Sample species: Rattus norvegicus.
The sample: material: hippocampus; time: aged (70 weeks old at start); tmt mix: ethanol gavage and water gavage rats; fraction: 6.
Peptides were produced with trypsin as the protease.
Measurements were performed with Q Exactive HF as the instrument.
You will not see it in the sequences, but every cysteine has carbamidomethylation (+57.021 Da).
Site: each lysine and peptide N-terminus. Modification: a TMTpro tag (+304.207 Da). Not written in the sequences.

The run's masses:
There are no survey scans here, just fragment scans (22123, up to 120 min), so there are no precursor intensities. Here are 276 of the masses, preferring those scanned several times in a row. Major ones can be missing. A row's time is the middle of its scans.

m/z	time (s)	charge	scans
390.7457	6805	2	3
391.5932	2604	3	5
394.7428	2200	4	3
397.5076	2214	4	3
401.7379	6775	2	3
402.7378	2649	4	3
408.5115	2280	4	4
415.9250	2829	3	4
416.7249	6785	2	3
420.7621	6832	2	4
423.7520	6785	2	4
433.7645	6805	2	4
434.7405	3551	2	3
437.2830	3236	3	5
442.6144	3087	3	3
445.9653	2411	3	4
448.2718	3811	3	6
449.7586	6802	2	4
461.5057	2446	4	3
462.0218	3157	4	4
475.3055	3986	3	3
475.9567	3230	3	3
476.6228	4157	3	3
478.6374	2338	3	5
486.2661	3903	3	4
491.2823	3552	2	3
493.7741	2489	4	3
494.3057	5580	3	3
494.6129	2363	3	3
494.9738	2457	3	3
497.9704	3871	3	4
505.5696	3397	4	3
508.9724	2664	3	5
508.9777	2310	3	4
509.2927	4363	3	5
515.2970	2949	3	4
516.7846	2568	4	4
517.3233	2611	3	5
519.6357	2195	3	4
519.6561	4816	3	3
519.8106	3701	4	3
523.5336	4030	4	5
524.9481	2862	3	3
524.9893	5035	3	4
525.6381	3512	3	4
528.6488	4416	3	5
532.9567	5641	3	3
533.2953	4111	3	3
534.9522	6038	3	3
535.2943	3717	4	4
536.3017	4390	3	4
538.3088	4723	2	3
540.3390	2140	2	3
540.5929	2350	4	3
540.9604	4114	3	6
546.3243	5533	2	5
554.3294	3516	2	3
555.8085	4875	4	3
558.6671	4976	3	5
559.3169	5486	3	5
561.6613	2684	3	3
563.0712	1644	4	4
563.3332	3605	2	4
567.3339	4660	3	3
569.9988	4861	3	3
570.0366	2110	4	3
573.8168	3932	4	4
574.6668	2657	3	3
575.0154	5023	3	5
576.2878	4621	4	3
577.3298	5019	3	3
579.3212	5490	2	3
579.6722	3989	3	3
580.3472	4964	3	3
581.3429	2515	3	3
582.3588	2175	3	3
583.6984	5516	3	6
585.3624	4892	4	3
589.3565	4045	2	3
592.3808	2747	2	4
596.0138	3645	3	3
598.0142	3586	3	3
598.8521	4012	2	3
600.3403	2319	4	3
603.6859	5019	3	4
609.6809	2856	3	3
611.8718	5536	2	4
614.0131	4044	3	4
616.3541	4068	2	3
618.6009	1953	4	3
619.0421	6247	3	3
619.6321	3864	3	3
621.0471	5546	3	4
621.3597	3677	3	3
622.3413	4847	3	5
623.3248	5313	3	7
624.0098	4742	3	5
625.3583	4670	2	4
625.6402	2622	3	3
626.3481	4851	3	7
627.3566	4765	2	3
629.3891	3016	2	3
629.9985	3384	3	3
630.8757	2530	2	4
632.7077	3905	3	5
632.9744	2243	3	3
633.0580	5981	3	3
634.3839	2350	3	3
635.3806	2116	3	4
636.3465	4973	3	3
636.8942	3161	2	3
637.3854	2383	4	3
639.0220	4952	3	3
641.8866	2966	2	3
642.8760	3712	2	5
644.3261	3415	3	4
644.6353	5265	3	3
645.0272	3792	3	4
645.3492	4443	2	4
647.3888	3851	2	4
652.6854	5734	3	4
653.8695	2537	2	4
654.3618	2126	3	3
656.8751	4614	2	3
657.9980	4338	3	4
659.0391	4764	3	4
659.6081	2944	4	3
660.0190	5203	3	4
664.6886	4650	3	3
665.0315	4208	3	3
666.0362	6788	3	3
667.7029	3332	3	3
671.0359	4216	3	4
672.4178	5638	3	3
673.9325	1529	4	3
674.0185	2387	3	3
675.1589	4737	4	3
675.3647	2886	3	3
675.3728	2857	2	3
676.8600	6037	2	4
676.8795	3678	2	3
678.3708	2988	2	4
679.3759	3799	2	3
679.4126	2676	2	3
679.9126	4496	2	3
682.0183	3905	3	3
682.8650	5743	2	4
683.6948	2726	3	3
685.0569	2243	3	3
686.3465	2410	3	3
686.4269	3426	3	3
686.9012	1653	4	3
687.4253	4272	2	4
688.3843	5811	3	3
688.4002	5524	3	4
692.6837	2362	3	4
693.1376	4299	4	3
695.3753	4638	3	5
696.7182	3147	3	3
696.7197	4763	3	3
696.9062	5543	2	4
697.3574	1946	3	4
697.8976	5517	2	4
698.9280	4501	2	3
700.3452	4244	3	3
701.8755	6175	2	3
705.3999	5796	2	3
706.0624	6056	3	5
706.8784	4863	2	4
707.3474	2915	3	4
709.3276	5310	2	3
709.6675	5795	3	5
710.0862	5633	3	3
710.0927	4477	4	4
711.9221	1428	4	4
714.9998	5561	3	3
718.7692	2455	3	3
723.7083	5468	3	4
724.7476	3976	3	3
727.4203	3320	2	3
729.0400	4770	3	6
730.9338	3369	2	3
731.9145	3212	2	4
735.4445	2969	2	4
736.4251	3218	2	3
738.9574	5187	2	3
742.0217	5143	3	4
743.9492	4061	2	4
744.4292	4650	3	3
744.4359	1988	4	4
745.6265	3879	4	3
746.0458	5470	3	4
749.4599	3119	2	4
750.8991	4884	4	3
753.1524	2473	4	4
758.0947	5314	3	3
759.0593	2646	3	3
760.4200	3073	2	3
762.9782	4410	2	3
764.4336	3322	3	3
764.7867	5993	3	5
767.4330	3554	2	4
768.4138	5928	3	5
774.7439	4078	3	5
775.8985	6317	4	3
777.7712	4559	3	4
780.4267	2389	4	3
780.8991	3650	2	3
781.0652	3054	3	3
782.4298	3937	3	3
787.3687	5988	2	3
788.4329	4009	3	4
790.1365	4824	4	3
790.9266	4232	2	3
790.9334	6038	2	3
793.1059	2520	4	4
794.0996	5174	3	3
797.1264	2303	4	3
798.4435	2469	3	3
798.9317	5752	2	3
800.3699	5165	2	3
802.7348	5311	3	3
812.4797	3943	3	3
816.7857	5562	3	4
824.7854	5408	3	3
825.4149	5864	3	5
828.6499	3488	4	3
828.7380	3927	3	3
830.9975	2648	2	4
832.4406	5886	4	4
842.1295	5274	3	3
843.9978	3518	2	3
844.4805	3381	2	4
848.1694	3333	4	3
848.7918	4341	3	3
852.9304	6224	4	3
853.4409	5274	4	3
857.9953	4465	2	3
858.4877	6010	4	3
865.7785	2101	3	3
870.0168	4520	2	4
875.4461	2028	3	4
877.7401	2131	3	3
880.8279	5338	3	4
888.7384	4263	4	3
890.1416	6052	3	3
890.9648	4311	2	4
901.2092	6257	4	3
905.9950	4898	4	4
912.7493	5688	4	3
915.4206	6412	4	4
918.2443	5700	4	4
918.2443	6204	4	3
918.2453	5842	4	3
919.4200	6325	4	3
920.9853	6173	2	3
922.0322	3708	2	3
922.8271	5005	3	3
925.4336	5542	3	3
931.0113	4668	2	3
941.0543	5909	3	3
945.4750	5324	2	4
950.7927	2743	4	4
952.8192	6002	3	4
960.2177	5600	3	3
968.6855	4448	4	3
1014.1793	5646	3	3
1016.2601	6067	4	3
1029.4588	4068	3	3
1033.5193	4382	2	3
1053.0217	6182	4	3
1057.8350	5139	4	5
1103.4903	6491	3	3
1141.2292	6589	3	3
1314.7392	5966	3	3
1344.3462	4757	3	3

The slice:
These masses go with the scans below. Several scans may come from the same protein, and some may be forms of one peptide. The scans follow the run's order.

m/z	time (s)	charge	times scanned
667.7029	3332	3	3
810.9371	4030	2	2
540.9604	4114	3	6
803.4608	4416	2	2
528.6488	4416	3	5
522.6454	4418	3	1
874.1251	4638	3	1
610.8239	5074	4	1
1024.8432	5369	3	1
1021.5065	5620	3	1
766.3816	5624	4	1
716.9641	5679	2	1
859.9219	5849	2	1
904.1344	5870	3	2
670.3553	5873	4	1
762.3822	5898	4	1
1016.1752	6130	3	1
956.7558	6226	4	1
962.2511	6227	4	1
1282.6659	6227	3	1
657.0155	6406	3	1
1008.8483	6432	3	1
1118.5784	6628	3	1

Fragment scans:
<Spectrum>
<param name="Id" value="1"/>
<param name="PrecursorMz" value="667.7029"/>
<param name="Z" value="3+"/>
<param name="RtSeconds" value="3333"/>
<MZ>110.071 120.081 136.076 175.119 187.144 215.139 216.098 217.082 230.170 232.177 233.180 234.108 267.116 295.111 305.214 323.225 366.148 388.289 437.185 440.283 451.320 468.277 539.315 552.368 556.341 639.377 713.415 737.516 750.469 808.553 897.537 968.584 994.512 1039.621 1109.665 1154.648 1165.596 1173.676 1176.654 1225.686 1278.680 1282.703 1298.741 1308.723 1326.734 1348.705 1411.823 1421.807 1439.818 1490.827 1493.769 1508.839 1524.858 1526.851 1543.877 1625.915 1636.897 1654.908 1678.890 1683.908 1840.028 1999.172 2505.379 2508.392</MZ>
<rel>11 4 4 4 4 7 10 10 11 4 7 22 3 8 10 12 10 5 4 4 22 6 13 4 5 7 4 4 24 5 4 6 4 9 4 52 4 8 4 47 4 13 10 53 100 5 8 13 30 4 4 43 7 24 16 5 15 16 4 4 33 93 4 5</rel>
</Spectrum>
ID: KACADATLSQITN
Confidence: near certain, 99%
Marked peaks:
mz,ion
187.144,TL-CO internal
215.139,TL internal
216.098,y2-H2O
217.082,y2-NH3
234.108,y2
305.214,tag ion
737.516,b1
808.553,b2
968.584,b3
1039.621,b4
1154.648,b5
1225.686,b6
1298.741,a7
1308.723,b7-H2O
1326.734,b7
1411.823,a8
1421.807,b8-H2O
1439.818,b8
1508.839,b9-H2O
1526.851,b9
1636.897,b10-H2O
1654.908,b10

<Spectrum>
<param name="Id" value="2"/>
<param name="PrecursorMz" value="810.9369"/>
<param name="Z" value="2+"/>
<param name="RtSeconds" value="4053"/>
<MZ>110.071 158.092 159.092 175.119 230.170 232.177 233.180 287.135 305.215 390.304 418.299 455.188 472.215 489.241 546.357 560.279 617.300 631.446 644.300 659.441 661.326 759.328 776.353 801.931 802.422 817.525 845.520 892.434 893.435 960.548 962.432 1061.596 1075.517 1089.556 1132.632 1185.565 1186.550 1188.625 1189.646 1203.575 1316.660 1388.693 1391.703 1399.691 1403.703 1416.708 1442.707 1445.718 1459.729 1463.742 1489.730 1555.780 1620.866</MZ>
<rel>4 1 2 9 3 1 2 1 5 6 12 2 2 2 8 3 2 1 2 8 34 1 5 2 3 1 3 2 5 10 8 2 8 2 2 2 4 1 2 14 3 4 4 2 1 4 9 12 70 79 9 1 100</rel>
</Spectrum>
ID: LQIWDTAGQER
Confidence: long shot, 35%
Other contenders: LQLWDTAGQER (long shot, 35%); IQIWDTAGQER (long shot, 15%); IQLWDTAGQER (long shot, 15%)
Marked peaks (first sequence):
mz,ion
158.092,y1-NH3
159.092,imm W
175.119,y1
287.135,y2-NH3
305.215,tag ion
390.304,a1
418.299,b1
472.215,y4-NH3
489.241,y4
546.357,b2
560.279,y5
631.446,a3
644.300,y6-NH3
659.441,b3
661.326,y6
759.328,y7-NH3
776.353,y7
801.931,parent-H2O(2+)
802.422,parent-NH3(2+)
817.525,a4
845.520,b4
960.548,b5
962.432,y8
1061.596,b6
1075.517,y9
1132.632,b7
1185.565,y10-H2O
1186.550,y10-NH3
1189.646,b8
1203.575,y10
1620.866,parent

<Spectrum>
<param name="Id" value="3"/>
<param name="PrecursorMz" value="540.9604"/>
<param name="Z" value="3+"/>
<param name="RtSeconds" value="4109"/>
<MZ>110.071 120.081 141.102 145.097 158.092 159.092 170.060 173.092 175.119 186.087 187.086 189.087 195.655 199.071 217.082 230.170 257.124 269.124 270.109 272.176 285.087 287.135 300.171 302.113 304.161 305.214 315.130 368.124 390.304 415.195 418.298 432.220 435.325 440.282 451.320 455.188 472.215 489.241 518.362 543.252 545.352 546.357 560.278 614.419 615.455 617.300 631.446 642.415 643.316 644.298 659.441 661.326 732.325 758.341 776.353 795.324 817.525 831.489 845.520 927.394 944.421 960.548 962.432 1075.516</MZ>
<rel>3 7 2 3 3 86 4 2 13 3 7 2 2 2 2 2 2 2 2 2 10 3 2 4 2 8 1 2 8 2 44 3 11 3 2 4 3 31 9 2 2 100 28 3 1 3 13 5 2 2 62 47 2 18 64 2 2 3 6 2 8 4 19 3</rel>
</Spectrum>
ID: LQIWDTAGQER
Confidence: long shot, 35%
Other contenders: LQLWDTAGQER (long shot, 35%); IQIWDTAGQER (long shot, 15%); IQLWDTAGQER (long shot, 15%)
Marked peaks (first sequence):
mz,ion
145.097,TA-CO internal
158.092,y1-NH3
159.092,imm W
173.092,TA internal
175.119,y1
186.087,GQ internal
189.087,DT-CO internal
199.071,DT-H2O internal
217.082,DT internal
257.124,AGQ internal
272.176,IW-CO internal
287.135,y2-NH3
300.171,IW internal
302.113,WD internal
304.161,y2
305.214,tag ion
315.130,GQE internal
390.304,a1
415.195,y3-NH3
418.298,b1
432.220,y3
472.215,y4-NH3
489.241,y4
518.362,a2
543.252,y5-NH3
546.357,b2
560.278,y5
631.446,a3
642.415,b3-NH3
643.316,y6-H2O
644.298,y6-NH3
659.441,b3
661.326,y6
758.341,y7-H2O
776.353,y7
817.525,a4
845.520,b4
944.421,y8-H2O
960.548,b5
962.432,y8
1075.516,y9

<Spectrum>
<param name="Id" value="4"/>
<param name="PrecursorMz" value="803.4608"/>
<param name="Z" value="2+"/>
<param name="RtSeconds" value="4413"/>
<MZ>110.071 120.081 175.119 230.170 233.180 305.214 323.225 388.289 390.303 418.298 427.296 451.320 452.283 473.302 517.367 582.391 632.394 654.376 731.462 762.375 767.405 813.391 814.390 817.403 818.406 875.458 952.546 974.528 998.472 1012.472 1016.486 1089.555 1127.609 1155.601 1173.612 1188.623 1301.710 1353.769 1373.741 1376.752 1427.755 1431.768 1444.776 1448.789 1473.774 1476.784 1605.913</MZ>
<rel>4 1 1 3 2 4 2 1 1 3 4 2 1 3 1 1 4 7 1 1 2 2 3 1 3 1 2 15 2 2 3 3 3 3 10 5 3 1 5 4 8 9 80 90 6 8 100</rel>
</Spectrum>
ID: unassigned

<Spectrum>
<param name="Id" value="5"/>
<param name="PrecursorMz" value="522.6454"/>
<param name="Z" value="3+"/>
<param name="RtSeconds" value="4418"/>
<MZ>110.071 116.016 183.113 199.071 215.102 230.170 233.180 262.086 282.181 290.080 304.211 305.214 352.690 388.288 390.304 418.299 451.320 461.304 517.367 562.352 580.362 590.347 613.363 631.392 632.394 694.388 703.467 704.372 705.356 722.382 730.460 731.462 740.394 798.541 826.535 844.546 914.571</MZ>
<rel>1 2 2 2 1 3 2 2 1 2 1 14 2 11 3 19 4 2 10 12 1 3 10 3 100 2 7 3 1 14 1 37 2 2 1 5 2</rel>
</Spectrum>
ID: LVDVICE(-h2o)K
Confidence: very likely, 90%
Marked peaks:
mz,ion
215.102,VD internal
305.214,tag ion
352.690,y3-H2O(2+)
390.304,a1
418.299,b1
451.320,y1
517.367,b2
562.352,y2
632.394,b3
703.467,a4
704.372,y3-H2O
705.356,y3-NH3
722.382,y3
731.462,b4
826.535,b5-H2O
844.546,b5

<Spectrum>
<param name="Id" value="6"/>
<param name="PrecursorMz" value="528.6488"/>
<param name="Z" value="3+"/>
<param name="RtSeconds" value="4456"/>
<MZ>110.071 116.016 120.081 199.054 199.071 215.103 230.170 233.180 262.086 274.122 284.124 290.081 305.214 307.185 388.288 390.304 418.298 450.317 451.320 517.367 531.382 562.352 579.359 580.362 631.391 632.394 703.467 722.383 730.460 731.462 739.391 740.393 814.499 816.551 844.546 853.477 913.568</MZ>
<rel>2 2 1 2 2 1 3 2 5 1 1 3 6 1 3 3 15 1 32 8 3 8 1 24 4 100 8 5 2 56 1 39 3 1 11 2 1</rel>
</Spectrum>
Relative to scan 5, this peptide measures about 18.01 Da heavier. Recurring here: that scan's b1, b2, b3, b4, b5 and y1. Shifted by that mass: that scan's y2 to 580.362, y3 to 740.393.
ID: LVDVICEK
Confidence: near certain, 99%
Marked peaks:
mz,ion
215.103,VD internal
262.086,CE-CO internal
274.122,IC internal
290.081,CE internal
305.214,tag ion
390.304,a1
418.298,b1
451.320,y1
517.367,b2
562.352,y2-H2O
580.362,y2
632.394,b3
703.467,a4
722.383,y3-H2O
731.462,b4
740.393,y3
816.551,a5
844.546,b5
853.477,y4

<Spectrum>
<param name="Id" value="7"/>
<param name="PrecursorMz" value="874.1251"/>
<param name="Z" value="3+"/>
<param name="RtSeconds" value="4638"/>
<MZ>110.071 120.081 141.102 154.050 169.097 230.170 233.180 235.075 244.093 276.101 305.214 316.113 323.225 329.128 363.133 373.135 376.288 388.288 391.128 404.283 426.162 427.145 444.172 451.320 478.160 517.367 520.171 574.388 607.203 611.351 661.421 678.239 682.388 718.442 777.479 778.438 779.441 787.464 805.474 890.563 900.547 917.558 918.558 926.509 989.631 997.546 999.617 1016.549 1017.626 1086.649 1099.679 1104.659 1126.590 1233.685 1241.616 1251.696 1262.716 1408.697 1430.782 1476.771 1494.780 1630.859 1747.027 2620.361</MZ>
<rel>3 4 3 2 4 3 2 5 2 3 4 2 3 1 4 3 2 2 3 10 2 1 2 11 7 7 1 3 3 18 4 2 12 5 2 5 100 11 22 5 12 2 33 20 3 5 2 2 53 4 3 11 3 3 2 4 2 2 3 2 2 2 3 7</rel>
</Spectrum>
ID: VLGSGSLVSM(ox)QDEAFPACK
Confidence: near certain, 99%
Marked peaks:
mz,ion
120.081,imm F
141.102,PA-CO internal
169.097,PA internal
235.075,SM(ox) internal
244.093,QD internal
276.101,M(ox)Q internal
305.214,tag ion
316.113,DEA internal
329.128,PAC internal
363.133,SM(ox)Q internal
373.135,QDE internal
376.288,a1
391.128,M(ox)QD internal
404.283,b1
444.172,QDEA internal
451.320,y1
478.160,SM(ox)QD internal
517.367,b2
520.171,M(ox)QDE internal
574.388,b3
611.351,y2
661.421,b4
682.388,y3
718.442,b5
777.479,a6
779.441,y4
787.464,b6-H2O
805.474,b6
890.563,a7
900.547,b7-H2O
918.558,b7
926.509,y5
989.631,a8
997.546,y6
999.617,b8-H2O
1017.626,b8
1086.649,b9-H2O
1104.659,b9
1126.590,y7
1233.685,b10-H2O
1241.616,y8
1251.696,b10
1430.782,b12-CH4SO
1476.771,b12-H2O
1494.780,b12
1630.859,b14-CH4SO
2620.361,parent

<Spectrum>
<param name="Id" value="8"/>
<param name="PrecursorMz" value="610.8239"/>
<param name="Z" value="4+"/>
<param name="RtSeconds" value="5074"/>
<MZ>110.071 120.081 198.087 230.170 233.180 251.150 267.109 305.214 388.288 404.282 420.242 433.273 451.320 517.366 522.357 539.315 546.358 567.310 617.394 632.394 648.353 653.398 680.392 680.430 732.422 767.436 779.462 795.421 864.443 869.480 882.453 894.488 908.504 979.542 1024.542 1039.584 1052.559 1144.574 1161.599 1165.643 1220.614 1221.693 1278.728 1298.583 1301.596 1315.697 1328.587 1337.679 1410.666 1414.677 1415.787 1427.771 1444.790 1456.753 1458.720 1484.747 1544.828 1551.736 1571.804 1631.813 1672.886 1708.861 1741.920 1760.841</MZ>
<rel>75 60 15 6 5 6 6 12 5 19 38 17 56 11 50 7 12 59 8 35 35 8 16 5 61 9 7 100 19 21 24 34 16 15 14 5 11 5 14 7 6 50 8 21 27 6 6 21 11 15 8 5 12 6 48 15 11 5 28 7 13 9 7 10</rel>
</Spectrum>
ID: QLADHLGFEFFEASAK and a sodium ion in place of a proton (+21.982 Da), position not fixed by the fragments
Confidence: very likely, 90%
Marked peaks:
mz,ion
110.071,imm H
120.081,imm F
305.214,tag ion
433.273,b1
451.320,y1
522.357,y2
546.358,b2
617.394,b3
680.430,y4
732.422,b4
869.480,b5
1039.584,b7
1337.679,b9
1456.753,a10
1458.720,y10
1484.747,b10
1571.804,y11
1631.813,b11
1708.861,y12

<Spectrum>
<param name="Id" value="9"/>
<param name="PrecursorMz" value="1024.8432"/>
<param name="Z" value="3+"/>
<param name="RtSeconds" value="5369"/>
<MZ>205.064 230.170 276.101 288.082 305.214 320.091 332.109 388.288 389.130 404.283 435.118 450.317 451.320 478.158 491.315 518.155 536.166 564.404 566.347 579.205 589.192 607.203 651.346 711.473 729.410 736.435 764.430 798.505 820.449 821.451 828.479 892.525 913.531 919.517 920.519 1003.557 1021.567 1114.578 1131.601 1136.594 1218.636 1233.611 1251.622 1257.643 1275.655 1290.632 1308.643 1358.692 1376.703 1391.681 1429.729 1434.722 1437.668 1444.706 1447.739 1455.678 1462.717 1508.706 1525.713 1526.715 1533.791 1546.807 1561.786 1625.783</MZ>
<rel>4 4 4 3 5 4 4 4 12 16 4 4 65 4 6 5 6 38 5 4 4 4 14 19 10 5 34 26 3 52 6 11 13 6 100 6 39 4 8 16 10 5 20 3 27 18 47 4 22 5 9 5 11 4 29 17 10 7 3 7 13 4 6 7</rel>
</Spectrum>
ID: VSCLGVTDDGM(ox)AVATGSW(diox)DSFLK
Confidence: very likely, 90%
Marked peaks:
mz,ion
205.064,GM(ox) internal
276.101,GM(ox)A internal
288.082,DDG internal
305.214,tag ion
320.091,DGM(ox) internal
332.109,TDD internal
389.130,TDDG internal
404.283,b1
435.118,DDGM(ox) internal
451.320,y1
478.158,GSW(diox)D internal
491.315,b2
564.404,y2
651.346,b3
711.473,y3
736.435,a4
764.430,b4
798.505,y4
821.451,b5
892.525,a6
913.531,y5
920.519,b6
1003.557,b7-H2O
1021.567,b7
1114.578,y6-NH3
1131.601,y6
1136.594,b8
1218.636,y7
1233.611,b9-H2O
1251.622,b9
1257.643,y8-H2O
1275.655,y8
1290.632,b10-H2O
1308.643,b10
1358.692,y9-H2O
1376.703,y9
1391.681,b11-CH4SO
1429.729,y10-H2O
1437.668,b11-H2O
1447.739,y10
1455.678,b11
1462.717,b12-CH4SO
1508.706,b12-H2O
1526.715,b12
1546.807,y11
1561.786,b13-CH4SO
1625.783,b13

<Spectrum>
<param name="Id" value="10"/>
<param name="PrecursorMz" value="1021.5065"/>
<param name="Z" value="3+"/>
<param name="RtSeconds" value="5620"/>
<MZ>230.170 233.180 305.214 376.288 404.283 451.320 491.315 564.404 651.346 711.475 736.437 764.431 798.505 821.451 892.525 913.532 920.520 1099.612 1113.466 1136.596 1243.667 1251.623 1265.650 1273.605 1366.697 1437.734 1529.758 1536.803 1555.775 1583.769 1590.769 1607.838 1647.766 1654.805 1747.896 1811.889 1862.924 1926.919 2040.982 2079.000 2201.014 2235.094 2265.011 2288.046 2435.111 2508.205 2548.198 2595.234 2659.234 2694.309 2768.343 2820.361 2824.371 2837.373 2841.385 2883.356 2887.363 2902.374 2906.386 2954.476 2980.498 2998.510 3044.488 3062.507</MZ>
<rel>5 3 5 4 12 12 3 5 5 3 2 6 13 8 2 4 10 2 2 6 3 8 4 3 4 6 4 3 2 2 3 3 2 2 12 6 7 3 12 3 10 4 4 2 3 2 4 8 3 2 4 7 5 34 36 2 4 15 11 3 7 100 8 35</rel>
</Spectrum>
ID: unknown

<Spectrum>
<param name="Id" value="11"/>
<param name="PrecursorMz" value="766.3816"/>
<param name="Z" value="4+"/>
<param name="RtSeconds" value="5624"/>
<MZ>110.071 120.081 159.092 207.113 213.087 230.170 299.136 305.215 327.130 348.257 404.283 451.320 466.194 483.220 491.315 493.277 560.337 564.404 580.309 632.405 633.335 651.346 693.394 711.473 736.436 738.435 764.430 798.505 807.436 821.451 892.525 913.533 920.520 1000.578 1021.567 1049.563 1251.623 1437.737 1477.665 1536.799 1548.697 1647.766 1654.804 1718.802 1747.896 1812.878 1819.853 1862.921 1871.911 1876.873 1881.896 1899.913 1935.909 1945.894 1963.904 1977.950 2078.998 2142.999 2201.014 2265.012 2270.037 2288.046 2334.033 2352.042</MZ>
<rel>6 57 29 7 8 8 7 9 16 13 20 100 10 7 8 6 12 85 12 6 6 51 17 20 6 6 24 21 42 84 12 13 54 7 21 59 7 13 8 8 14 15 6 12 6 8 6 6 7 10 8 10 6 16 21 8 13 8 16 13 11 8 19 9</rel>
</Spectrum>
Compared with scan 9, the neutral mass is about 10.01 Da lighter. Recurring here: that scan's b5, b6, b7, y1, y2, y3, y4 and y5.
ID: VSCLGVTDDGM(ox)AVATGSWDSFLK with a sodium ion in place of a proton (+21.982 Da); the site is not settled
Confidence: very likely, 90%
Marked peaks:
mz,ion
120.081,imm F
159.092,imm W
305.215,tag ion
404.283,b1
451.320,y1
491.315,b2
564.404,y2
633.335,b3-H2O
651.346,b3
711.473,y3
736.436,a4
764.430,b4
798.505,y4
821.451,b5
892.525,a6
913.533,y5
920.520,b6
1021.567,b7
1477.665,b11
1548.697,b12
1647.766,b13
1654.804,b14-CH4SO
1718.802,b14
1812.878,b16-CH4SO
1819.853,b15
1862.921,y15-CH4SO
1876.873,b16
1899.913,b17-CH4SO
1935.909,a17
1945.894,b17-H2O
1963.904,b17
1977.950,y16-CH4SO
2078.998,y17-CH4SO
2142.999,y17
2201.014,b19-CH4SO
2265.012,b19
2288.046,b20-CH4SO
2334.033,b20-H2O
2352.042,b20

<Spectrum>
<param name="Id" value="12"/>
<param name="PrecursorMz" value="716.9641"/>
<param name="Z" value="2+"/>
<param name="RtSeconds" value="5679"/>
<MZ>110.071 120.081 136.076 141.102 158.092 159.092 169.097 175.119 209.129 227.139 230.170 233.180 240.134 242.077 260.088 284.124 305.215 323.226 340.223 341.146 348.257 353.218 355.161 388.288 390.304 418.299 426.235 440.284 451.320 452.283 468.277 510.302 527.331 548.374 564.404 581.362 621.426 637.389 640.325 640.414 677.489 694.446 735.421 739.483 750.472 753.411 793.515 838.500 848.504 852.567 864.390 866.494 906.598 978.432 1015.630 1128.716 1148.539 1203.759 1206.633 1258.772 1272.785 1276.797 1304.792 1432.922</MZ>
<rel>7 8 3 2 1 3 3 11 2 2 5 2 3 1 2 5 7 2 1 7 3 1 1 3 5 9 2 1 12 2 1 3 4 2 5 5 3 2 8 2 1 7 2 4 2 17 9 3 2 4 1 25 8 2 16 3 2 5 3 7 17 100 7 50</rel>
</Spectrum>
ID: IYLVLPAALR
Confidence: near certain, 99%
Marked peaks:
mz,ion
136.076,imm Y
158.092,y1-NH3
175.119,y1
240.134,PAA internal
305.215,tag ion
353.218,LPAA internal
390.304,a1
418.299,b1
510.302,y5-NH3
527.331,y5
581.362,b2
640.414,y6
694.446,b3
739.483,y7
793.515,b4
852.567,y8
906.598,b5
1015.630,y9
1432.922,parent

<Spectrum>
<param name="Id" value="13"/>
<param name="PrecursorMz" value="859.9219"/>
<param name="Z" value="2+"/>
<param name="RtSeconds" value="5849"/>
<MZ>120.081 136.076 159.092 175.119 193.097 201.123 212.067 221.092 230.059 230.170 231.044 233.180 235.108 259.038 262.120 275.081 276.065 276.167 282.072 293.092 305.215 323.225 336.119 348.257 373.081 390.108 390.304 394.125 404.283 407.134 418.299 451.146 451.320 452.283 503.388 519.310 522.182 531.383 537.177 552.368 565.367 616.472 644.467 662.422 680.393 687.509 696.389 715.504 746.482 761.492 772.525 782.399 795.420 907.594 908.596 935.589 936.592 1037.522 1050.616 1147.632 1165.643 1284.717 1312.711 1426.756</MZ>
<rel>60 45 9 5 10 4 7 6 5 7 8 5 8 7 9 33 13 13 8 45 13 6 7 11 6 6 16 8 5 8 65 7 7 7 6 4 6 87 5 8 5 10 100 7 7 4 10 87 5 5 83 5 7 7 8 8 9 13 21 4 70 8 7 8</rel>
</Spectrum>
ID: LLLAGYDDFNCN
Confidence: near certain, 99%
Marked peaks:
mz,ion
120.081,imm F
136.076,imm Y
193.097,GY-CO internal
221.092,GY internal
262.120,FN internal
275.081,y2-H2O
276.065,y2-NH3
293.092,y2
305.215,tag ion
336.119,GYD internal
390.108,y3-NH3
390.304,a1
394.125,YDD internal
407.134,y3
418.299,b1
451.146,GYDD internal
503.388,a2
531.383,b2
537.177,y4-NH3
616.472,a3
644.467,b3
687.509,a4
715.504,b4
772.525,b5
907.594,a6
935.589,b6
936.592,b6 isotope
1050.616,b7
1147.632,b8-H2O
1165.643,b8
1284.717,a9
1312.711,b9
1426.756,b10

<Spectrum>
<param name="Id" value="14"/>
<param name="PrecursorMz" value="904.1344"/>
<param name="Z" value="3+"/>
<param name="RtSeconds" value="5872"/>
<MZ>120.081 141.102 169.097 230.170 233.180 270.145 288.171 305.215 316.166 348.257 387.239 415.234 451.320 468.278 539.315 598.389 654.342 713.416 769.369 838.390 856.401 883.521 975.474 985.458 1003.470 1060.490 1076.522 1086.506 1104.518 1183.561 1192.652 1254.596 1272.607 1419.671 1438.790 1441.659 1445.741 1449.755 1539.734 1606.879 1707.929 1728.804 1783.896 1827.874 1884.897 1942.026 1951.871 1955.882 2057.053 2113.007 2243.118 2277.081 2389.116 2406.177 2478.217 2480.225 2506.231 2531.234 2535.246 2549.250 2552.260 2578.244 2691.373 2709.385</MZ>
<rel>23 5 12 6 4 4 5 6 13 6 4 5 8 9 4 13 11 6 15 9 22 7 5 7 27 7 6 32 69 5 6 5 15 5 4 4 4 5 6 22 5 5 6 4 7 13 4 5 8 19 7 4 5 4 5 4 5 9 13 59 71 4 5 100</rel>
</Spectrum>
ID: none found

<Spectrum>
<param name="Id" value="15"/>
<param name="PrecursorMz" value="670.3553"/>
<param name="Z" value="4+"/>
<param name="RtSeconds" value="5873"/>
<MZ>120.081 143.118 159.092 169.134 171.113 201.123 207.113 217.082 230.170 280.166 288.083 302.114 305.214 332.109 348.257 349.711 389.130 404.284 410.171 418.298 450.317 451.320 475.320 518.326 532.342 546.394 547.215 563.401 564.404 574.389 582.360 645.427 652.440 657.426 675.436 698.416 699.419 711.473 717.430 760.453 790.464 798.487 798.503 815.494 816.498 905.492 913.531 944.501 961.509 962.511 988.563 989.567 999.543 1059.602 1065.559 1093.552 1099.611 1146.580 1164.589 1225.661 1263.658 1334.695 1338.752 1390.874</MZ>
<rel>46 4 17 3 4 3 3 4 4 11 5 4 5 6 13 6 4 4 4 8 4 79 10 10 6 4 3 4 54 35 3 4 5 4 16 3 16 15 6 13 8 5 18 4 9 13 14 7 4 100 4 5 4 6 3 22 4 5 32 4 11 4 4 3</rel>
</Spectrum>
Compared with scan 11, this peptide measures about 384.11 Da lighter. Shared peaks include that scan's y1, y2, y3, y4 and y5. Moved by the same mass: that scan's b11 to 1093.552 (b8 here), b12 to 1164.589 (b9 here), b13 to 1263.658 (b10 here), b14 to 1334.695 (b11 here).
ID: LGVTDDGMAVATGSWDSFLK
Confidence: near certain, 99%
Marked peaks:
mz,ion
120.081,imm F
143.118,AV-CO internal
159.092,imm W
171.113,AV internal
201.123,VT internal
217.082,TD internal
288.083,DDG internal
302.114,WD internal
305.214,tag ion
332.109,TDD internal
389.130,TDDG internal
418.298,b1
451.320,y1
475.320,b2
546.394,a3
564.404,y2
574.389,b3
657.426,b4-H2O
675.436,b4
711.473,y3
790.464,b5
798.503,y4
905.492,b6
913.531,y5
944.501,b7-H2O
962.511,b7
1065.559,a8
1093.552,b8
1099.611,y6
1146.580,b9-H2O
1164.589,b9
1225.661,y8-H2O
1263.658,b10
1334.695,b11

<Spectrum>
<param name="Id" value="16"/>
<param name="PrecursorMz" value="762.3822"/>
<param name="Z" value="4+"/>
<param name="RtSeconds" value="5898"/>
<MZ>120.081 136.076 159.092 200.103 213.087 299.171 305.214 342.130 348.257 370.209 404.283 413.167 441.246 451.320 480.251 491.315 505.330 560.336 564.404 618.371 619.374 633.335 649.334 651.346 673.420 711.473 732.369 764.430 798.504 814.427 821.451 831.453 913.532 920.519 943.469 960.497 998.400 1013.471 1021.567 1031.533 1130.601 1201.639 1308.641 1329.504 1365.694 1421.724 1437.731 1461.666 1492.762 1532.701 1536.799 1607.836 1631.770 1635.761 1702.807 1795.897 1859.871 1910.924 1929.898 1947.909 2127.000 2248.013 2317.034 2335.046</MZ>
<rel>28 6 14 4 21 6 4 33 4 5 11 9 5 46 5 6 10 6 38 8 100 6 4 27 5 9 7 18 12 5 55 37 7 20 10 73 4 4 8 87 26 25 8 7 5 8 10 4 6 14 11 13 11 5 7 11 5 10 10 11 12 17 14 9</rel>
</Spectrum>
ID: no peptide assigned

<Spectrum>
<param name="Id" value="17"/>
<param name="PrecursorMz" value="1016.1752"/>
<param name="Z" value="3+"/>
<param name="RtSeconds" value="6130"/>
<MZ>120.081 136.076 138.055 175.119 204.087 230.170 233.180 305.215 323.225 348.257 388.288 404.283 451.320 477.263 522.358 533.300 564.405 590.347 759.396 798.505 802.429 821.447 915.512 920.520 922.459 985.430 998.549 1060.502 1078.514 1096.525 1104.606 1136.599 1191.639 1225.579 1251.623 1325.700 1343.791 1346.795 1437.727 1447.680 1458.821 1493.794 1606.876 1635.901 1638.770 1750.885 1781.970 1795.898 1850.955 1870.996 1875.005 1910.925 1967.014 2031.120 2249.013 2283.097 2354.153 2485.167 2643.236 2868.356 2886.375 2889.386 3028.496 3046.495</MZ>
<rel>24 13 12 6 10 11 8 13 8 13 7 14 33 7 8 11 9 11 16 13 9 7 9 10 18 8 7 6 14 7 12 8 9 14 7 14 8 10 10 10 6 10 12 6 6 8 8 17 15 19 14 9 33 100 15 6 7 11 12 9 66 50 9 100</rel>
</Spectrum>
ID: VSCLGVTDDGMAVATGSWDSFLK + a sodium ion in place of a proton (+21.982 Da) (site open)
Confidence: toss-up, 40%
Marked peaks:
mz,ion
120.081,imm F
305.215,tag ion
404.283,b1
451.320,y1
564.405,y2
798.505,y4
821.447,b5
920.520,b6
1136.599,b8
1251.623,b9
1437.727,y10
1795.898,y14
1910.925,y15
2249.013,b19
2283.097,y19
2643.236,y22
3046.495,parent

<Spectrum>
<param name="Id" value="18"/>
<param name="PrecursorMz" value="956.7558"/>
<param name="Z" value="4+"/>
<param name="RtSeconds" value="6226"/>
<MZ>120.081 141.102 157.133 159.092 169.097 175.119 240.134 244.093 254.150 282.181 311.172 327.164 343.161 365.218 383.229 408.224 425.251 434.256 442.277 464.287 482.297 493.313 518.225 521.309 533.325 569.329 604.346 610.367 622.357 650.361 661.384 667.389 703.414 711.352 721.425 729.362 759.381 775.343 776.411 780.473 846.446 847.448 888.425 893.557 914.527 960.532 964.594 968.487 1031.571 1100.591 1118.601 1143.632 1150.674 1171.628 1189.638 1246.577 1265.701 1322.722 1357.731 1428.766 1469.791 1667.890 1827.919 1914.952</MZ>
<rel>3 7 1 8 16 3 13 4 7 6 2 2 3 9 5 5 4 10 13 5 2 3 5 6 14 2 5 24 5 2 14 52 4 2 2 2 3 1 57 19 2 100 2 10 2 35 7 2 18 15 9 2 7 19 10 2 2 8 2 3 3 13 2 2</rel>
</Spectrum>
ID: EVQDALASAPAAPALTVSCPTFGDWALLGPAPGLR
Confidence: near certain, 99%
Marked peaks:
mz,ion
120.081,imm F
141.102,AP-CO internal
159.092,imm W
169.097,AP internal
175.119,y1
240.134,APA internal
244.093,QD internal
282.181,PAL internal
311.172,APAA internal
327.164,ASAP internal
343.161,VQD internal
383.229,PALT internal
408.224,PAAPA internal
425.251,y4-NH3
434.256,b1
442.277,y4
482.297,PALTV internal
518.225,PTFGD internal
521.309,PAAPAL internal
533.325,b2
569.329,PALTVS internal
610.367,y6
650.361,y7-NH3
661.384,b3
667.389,y7
759.381,b4-NH3
776.411,b4
780.473,y8
847.448,b5
893.557,y9
960.532,b6
964.594,y10
1031.571,b7
1100.591,b8-H2O
1118.601,b8
1150.674,y11
1171.628,b9-H2O
1189.638,b9
1265.701,y12
1322.722,y13
1357.731,b11
1428.766,b12
1469.791,y14
1667.890,y16
1827.919,y17
1914.952,y18

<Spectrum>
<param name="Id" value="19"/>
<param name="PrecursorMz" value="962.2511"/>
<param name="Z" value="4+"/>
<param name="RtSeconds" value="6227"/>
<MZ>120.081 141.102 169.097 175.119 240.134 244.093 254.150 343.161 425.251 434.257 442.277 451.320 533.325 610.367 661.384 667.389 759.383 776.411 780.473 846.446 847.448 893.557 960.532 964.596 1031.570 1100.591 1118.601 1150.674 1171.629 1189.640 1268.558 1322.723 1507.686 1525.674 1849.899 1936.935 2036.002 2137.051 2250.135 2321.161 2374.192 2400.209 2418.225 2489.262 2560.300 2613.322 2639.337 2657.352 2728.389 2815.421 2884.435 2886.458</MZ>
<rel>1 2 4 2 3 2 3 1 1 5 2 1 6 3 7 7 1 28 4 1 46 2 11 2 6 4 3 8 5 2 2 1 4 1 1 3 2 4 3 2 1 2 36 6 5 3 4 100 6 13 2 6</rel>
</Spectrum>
Compared with scan 18, this peptide measures about 21.98 Da heavier. Recurring here: scan 18's y1, y4, y6, y7, y8, y9, y10 and y11. Shifted by that mass: scan 18's y17 to 1849.899, y18 to 1936.935.
ID: EVQDALASAPAAPALTVSCPTFGDWALLGPAPGLR + a sodium ion in place of a proton (+21.982 Da) (site open)
Confidence: very likely, 90%
Marked peaks:
mz,ion
120.081,imm F
141.102,AP-CO internal
169.097,AP internal
175.119,y1
240.134,APA internal
244.093,QD internal
343.161,VQD internal
425.251,y4-NH3
434.257,b1
442.277,y4
533.325,b2
610.367,y6
661.384,b3
667.389,y7
759.383,b4-NH3
776.411,b4
780.473,y8
847.448,b5
893.557,y9
960.532,b6
964.596,y10
1031.570,b7
1100.591,b8-H2O
1118.601,b8
1150.674,y11
1171.629,b9-H2O
1189.640,b9
1849.899,y17
1936.935,y18
2036.002,y19
2137.051,y20
2250.135,y21
2321.161,y22
2400.209,y23-H2O
2418.225,y23
2489.262,y24
2560.300,y25
2639.337,y26-H2O
2657.352,y26
2728.389,y27
2815.421,y28
2886.458,y29

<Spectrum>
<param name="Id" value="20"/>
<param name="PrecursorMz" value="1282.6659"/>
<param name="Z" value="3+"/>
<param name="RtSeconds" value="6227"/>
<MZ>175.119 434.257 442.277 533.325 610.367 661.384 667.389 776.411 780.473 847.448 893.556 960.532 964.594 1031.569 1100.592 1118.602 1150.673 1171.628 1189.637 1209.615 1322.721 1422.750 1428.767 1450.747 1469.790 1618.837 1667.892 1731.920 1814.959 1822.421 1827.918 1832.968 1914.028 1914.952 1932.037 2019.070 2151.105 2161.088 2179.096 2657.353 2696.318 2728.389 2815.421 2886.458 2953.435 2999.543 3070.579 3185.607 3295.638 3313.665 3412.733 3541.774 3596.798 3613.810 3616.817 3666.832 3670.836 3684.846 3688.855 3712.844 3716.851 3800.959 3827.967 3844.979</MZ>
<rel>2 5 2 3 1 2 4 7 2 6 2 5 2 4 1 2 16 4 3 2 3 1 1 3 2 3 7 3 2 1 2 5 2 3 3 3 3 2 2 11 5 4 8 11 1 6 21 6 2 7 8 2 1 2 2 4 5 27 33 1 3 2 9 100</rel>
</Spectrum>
ID: no reliable match

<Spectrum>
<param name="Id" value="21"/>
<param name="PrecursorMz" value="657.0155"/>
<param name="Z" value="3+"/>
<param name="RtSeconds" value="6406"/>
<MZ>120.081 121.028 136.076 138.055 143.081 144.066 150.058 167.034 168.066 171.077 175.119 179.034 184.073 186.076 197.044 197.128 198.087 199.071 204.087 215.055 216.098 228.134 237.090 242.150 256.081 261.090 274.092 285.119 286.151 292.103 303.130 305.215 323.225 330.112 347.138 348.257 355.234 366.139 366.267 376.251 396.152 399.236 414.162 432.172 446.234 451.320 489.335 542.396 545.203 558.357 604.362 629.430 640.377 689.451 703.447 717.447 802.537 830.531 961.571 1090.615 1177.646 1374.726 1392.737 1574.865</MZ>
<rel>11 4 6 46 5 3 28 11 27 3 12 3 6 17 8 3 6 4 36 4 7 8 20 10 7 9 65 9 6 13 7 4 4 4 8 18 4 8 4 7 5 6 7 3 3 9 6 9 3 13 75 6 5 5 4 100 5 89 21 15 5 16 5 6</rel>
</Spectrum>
ID: ALDLLMESNTIVQSM
Confidence: near certain, 99%
Marked peaks:
mz,ion
150.058,y1
198.087,NT-H2O internal
216.098,NT internal
228.134,VQ internal
237.090,y2
261.090,ME internal
285.119,SNT-H2O internal
303.130,SNT internal
305.215,tag ion
347.138,y3-H2O
348.257,a1
376.251,b1
432.172,ESNT internal
489.335,b2
604.362,b3
689.451,a4
717.447,b4
802.537,a5
830.531,b5
961.571,b6
1090.615,b7
1177.646,b8
1374.726,b10-H2O
1392.737,b10

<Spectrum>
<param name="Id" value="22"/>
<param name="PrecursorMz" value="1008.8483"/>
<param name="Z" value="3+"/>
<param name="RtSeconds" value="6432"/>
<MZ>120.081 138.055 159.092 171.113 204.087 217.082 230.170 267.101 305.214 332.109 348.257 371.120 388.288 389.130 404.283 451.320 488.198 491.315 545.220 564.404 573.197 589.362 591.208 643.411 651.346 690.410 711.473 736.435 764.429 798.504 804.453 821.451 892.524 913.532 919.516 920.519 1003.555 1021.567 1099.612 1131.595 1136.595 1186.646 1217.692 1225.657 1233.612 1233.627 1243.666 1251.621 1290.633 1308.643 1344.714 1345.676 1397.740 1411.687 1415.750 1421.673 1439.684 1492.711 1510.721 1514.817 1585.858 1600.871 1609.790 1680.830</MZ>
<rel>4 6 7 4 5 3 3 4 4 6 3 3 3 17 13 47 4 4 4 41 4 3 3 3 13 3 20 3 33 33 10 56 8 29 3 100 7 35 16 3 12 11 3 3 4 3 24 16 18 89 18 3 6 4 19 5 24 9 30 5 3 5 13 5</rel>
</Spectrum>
Relative to scan 15, this peptide measures about 346.13 Da heavier. Shared peaks include scan 15's y1, y2, y3, y4, y5 and y6. Shifted by that mass: scan 15's b1 to 764.429 (b4 here), b2 to 821.451 (b5 here), b3 to 920.519 (b6 here), b4 to 1021.567 (b7 here), b5 to 1136.595 (b8 here).
ID: VSCLGVTDDGMAVATGSWDSFLK
Confidence: near certain, 99%
Marked peaks:
mz,ion
120.081,imm F
159.092,imm W
171.113,LG internal
217.082,TD internal
305.214,tag ion
332.109,TDD internal
389.130,TDDG internal
404.283,b1
451.320,y1
491.315,b2
564.404,y2
651.346,b3
711.473,y3
736.435,a4
764.429,b4
798.504,y4
821.451,b5
892.524,a6
913.532,y5
920.519,b6
1003.555,b7-H2O
1021.567,b7
1099.612,y6
1136.595,b8
1186.646,y7
1225.657,y8-H2O
1233.612,b9-H2O
1243.666,y8
1251.621,b9
1290.633,b10-H2O
1308.643,b10
1344.714,y9
1397.740,y10-H2O
1411.687,a11
1415.750,y10
1421.673,b11-H2O
1439.684,b11
1492.711,b12-H2O
1510.721,b12
1514.817,y11
1585.858,y12
1609.790,b13
1680.830,b14

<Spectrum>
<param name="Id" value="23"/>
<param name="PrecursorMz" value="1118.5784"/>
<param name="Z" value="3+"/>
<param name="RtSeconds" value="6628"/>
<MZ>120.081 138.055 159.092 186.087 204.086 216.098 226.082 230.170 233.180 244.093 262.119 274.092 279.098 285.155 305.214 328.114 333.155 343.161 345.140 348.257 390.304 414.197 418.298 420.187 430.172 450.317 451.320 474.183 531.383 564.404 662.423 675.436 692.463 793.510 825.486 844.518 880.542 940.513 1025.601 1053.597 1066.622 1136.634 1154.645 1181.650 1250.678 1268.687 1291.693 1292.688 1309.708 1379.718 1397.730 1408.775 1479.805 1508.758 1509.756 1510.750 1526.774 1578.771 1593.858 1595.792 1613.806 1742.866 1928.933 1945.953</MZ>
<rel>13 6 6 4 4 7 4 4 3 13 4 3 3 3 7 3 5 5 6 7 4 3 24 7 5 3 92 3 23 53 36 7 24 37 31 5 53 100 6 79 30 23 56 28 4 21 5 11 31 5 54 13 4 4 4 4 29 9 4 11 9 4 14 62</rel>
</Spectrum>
ID: ILMYDITNEESFNAVQDWSTQIK
Confidence: near certain, 99%
Marked peaks:
mz,ion
120.081,imm F
159.092,imm W
186.087,NA internal
216.098,TN internal
226.082,NE-H2O internal
244.093,NE internal
262.119,FN internal
279.098,YD internal
285.155,NAV internal
305.214,tag ion
333.155,FNA internal
343.161,VQD internal
345.140,TNE internal
390.304,a1
414.197,AVQD internal
418.298,b1
420.187,SFNA internal
430.172,QDW internal
451.320,y1
474.183,TNEE internal
531.383,b2
564.404,y2
662.423,b3
675.436,y3-NH3
692.463,y3
793.510,y4
825.486,b4
880.542,y5
940.513,b5
1025.601,a6
1053.597,b6
1066.622,y6
1136.634,b7-H2O
1154.645,b7
1181.650,y7
1250.678,b8-H2O
1268.687,b8
1291.693,y8-H2O
1292.688,y8-NH3
1309.708,y8
1379.718,b9-H2O
1397.730,b9
1408.775,y9
1479.805,y10
1508.758,b10-H2O
1509.756,b10-NH3
1510.750,b10-NH3 isotope
1526.774,b10
1593.858,y11
1595.792,b11-H2O
1613.806,b11
1742.866,b12-H2O
1928.933,b14-NH3
1945.953,b14

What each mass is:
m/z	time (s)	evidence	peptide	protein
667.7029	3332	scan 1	KACADATLSQITN	Gnb1
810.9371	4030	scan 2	LQIWDTAGQER (I or L uncertain)	Rab3a (or a close relative)
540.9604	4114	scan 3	LQIWDTAGQER (I or L uncertain)	Rab3a (or a close relative)
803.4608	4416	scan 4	unassigned	-
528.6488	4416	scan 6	LVDVICEK	Rab3a
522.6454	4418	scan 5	LVDVICE(-h2o)K	Rab3a
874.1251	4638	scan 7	VLGSGSLVSM(ox)QDEAFPACK	Map1s
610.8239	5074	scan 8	QLADHLGFEFFEASAK with a sodium ion in place of a proton (+21.982 Da); the site is not settled	Rab3a
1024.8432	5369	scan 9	VSCLGVTDDGM(ox)AVATGSW(diox)DSFLK	Gnb1 (or a close relative)
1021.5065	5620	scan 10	unassigned	-
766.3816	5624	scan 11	VSCLGVTDDGM(ox)AVATGSWDSFLK with a sodium ion in place of a proton (+21.982 Da) (unlocalised)	Gnb1 (or a close relative)
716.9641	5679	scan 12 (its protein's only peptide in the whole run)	IYLVLPAALR	Slco1a5 (rests on one peptide)
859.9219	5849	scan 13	LLLAGYDDFNCN	Gnb1 (or a close relative)
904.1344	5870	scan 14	unassigned	-
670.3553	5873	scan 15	LGVTDDGMAVATGSWDSFLK	Gnb1 (or a close relative)
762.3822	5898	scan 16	unassigned	-
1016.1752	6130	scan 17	VSCLGVTDDGMAVATGSWDSFLK with a sodium ion in place of a proton (+21.982 Da) (unlocalised) (only a guess)	Gnb1 (or a close relative), if the peptide is right
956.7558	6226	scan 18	EVQDALASAPAAPALTVSCPTFGDWALLGPAPGLR	Map1s
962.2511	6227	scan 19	EVQDALASAPAAPALTVSCPTFGDWALLGPAPGLR with a sodium ion in place of a proton (+21.982 Da); the site is not settled	Map1s
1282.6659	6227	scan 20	unassigned	-
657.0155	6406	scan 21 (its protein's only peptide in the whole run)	ALDLLMESNTIVQSM	Gcat (rests on one peptide)
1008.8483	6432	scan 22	VSCLGVTDDGMAVATGSWDSFLK	Gnb1 (or a close relative)
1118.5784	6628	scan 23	ILMYDITNEESFNAVQDWSTQIK	Rab3a (or a close relative)

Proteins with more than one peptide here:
- Scans 1, 9, 11, 13, 15 and 22: 4 peptides of Guanine nucleotide-binding protein G(I)/G(S)/G(T) subunit beta-1 (Gnb1, P54311). These scans cover residues 23-35, 284-295 and 315-337 of its 340 residues. 3 of the peptides could also come from a close relative. Scan 17 may belong here too.
- Scans 2, 3, 5, 6, 8 and 23: 4 peptides of Ras-related protein Rab-3A (Rab3a, P63012). These scans cover residues 73-83, 99-121, 152-167 and 179-186 of its 220 residues. 2 of the peptides could also come from a close relative.
- Scans 7, 18 and 19: 2 peptides of Microtubule-associated protein 1S (Map1s, P0C5W1). These scans cover residues 151-185 and 951-969 of its 972 residues.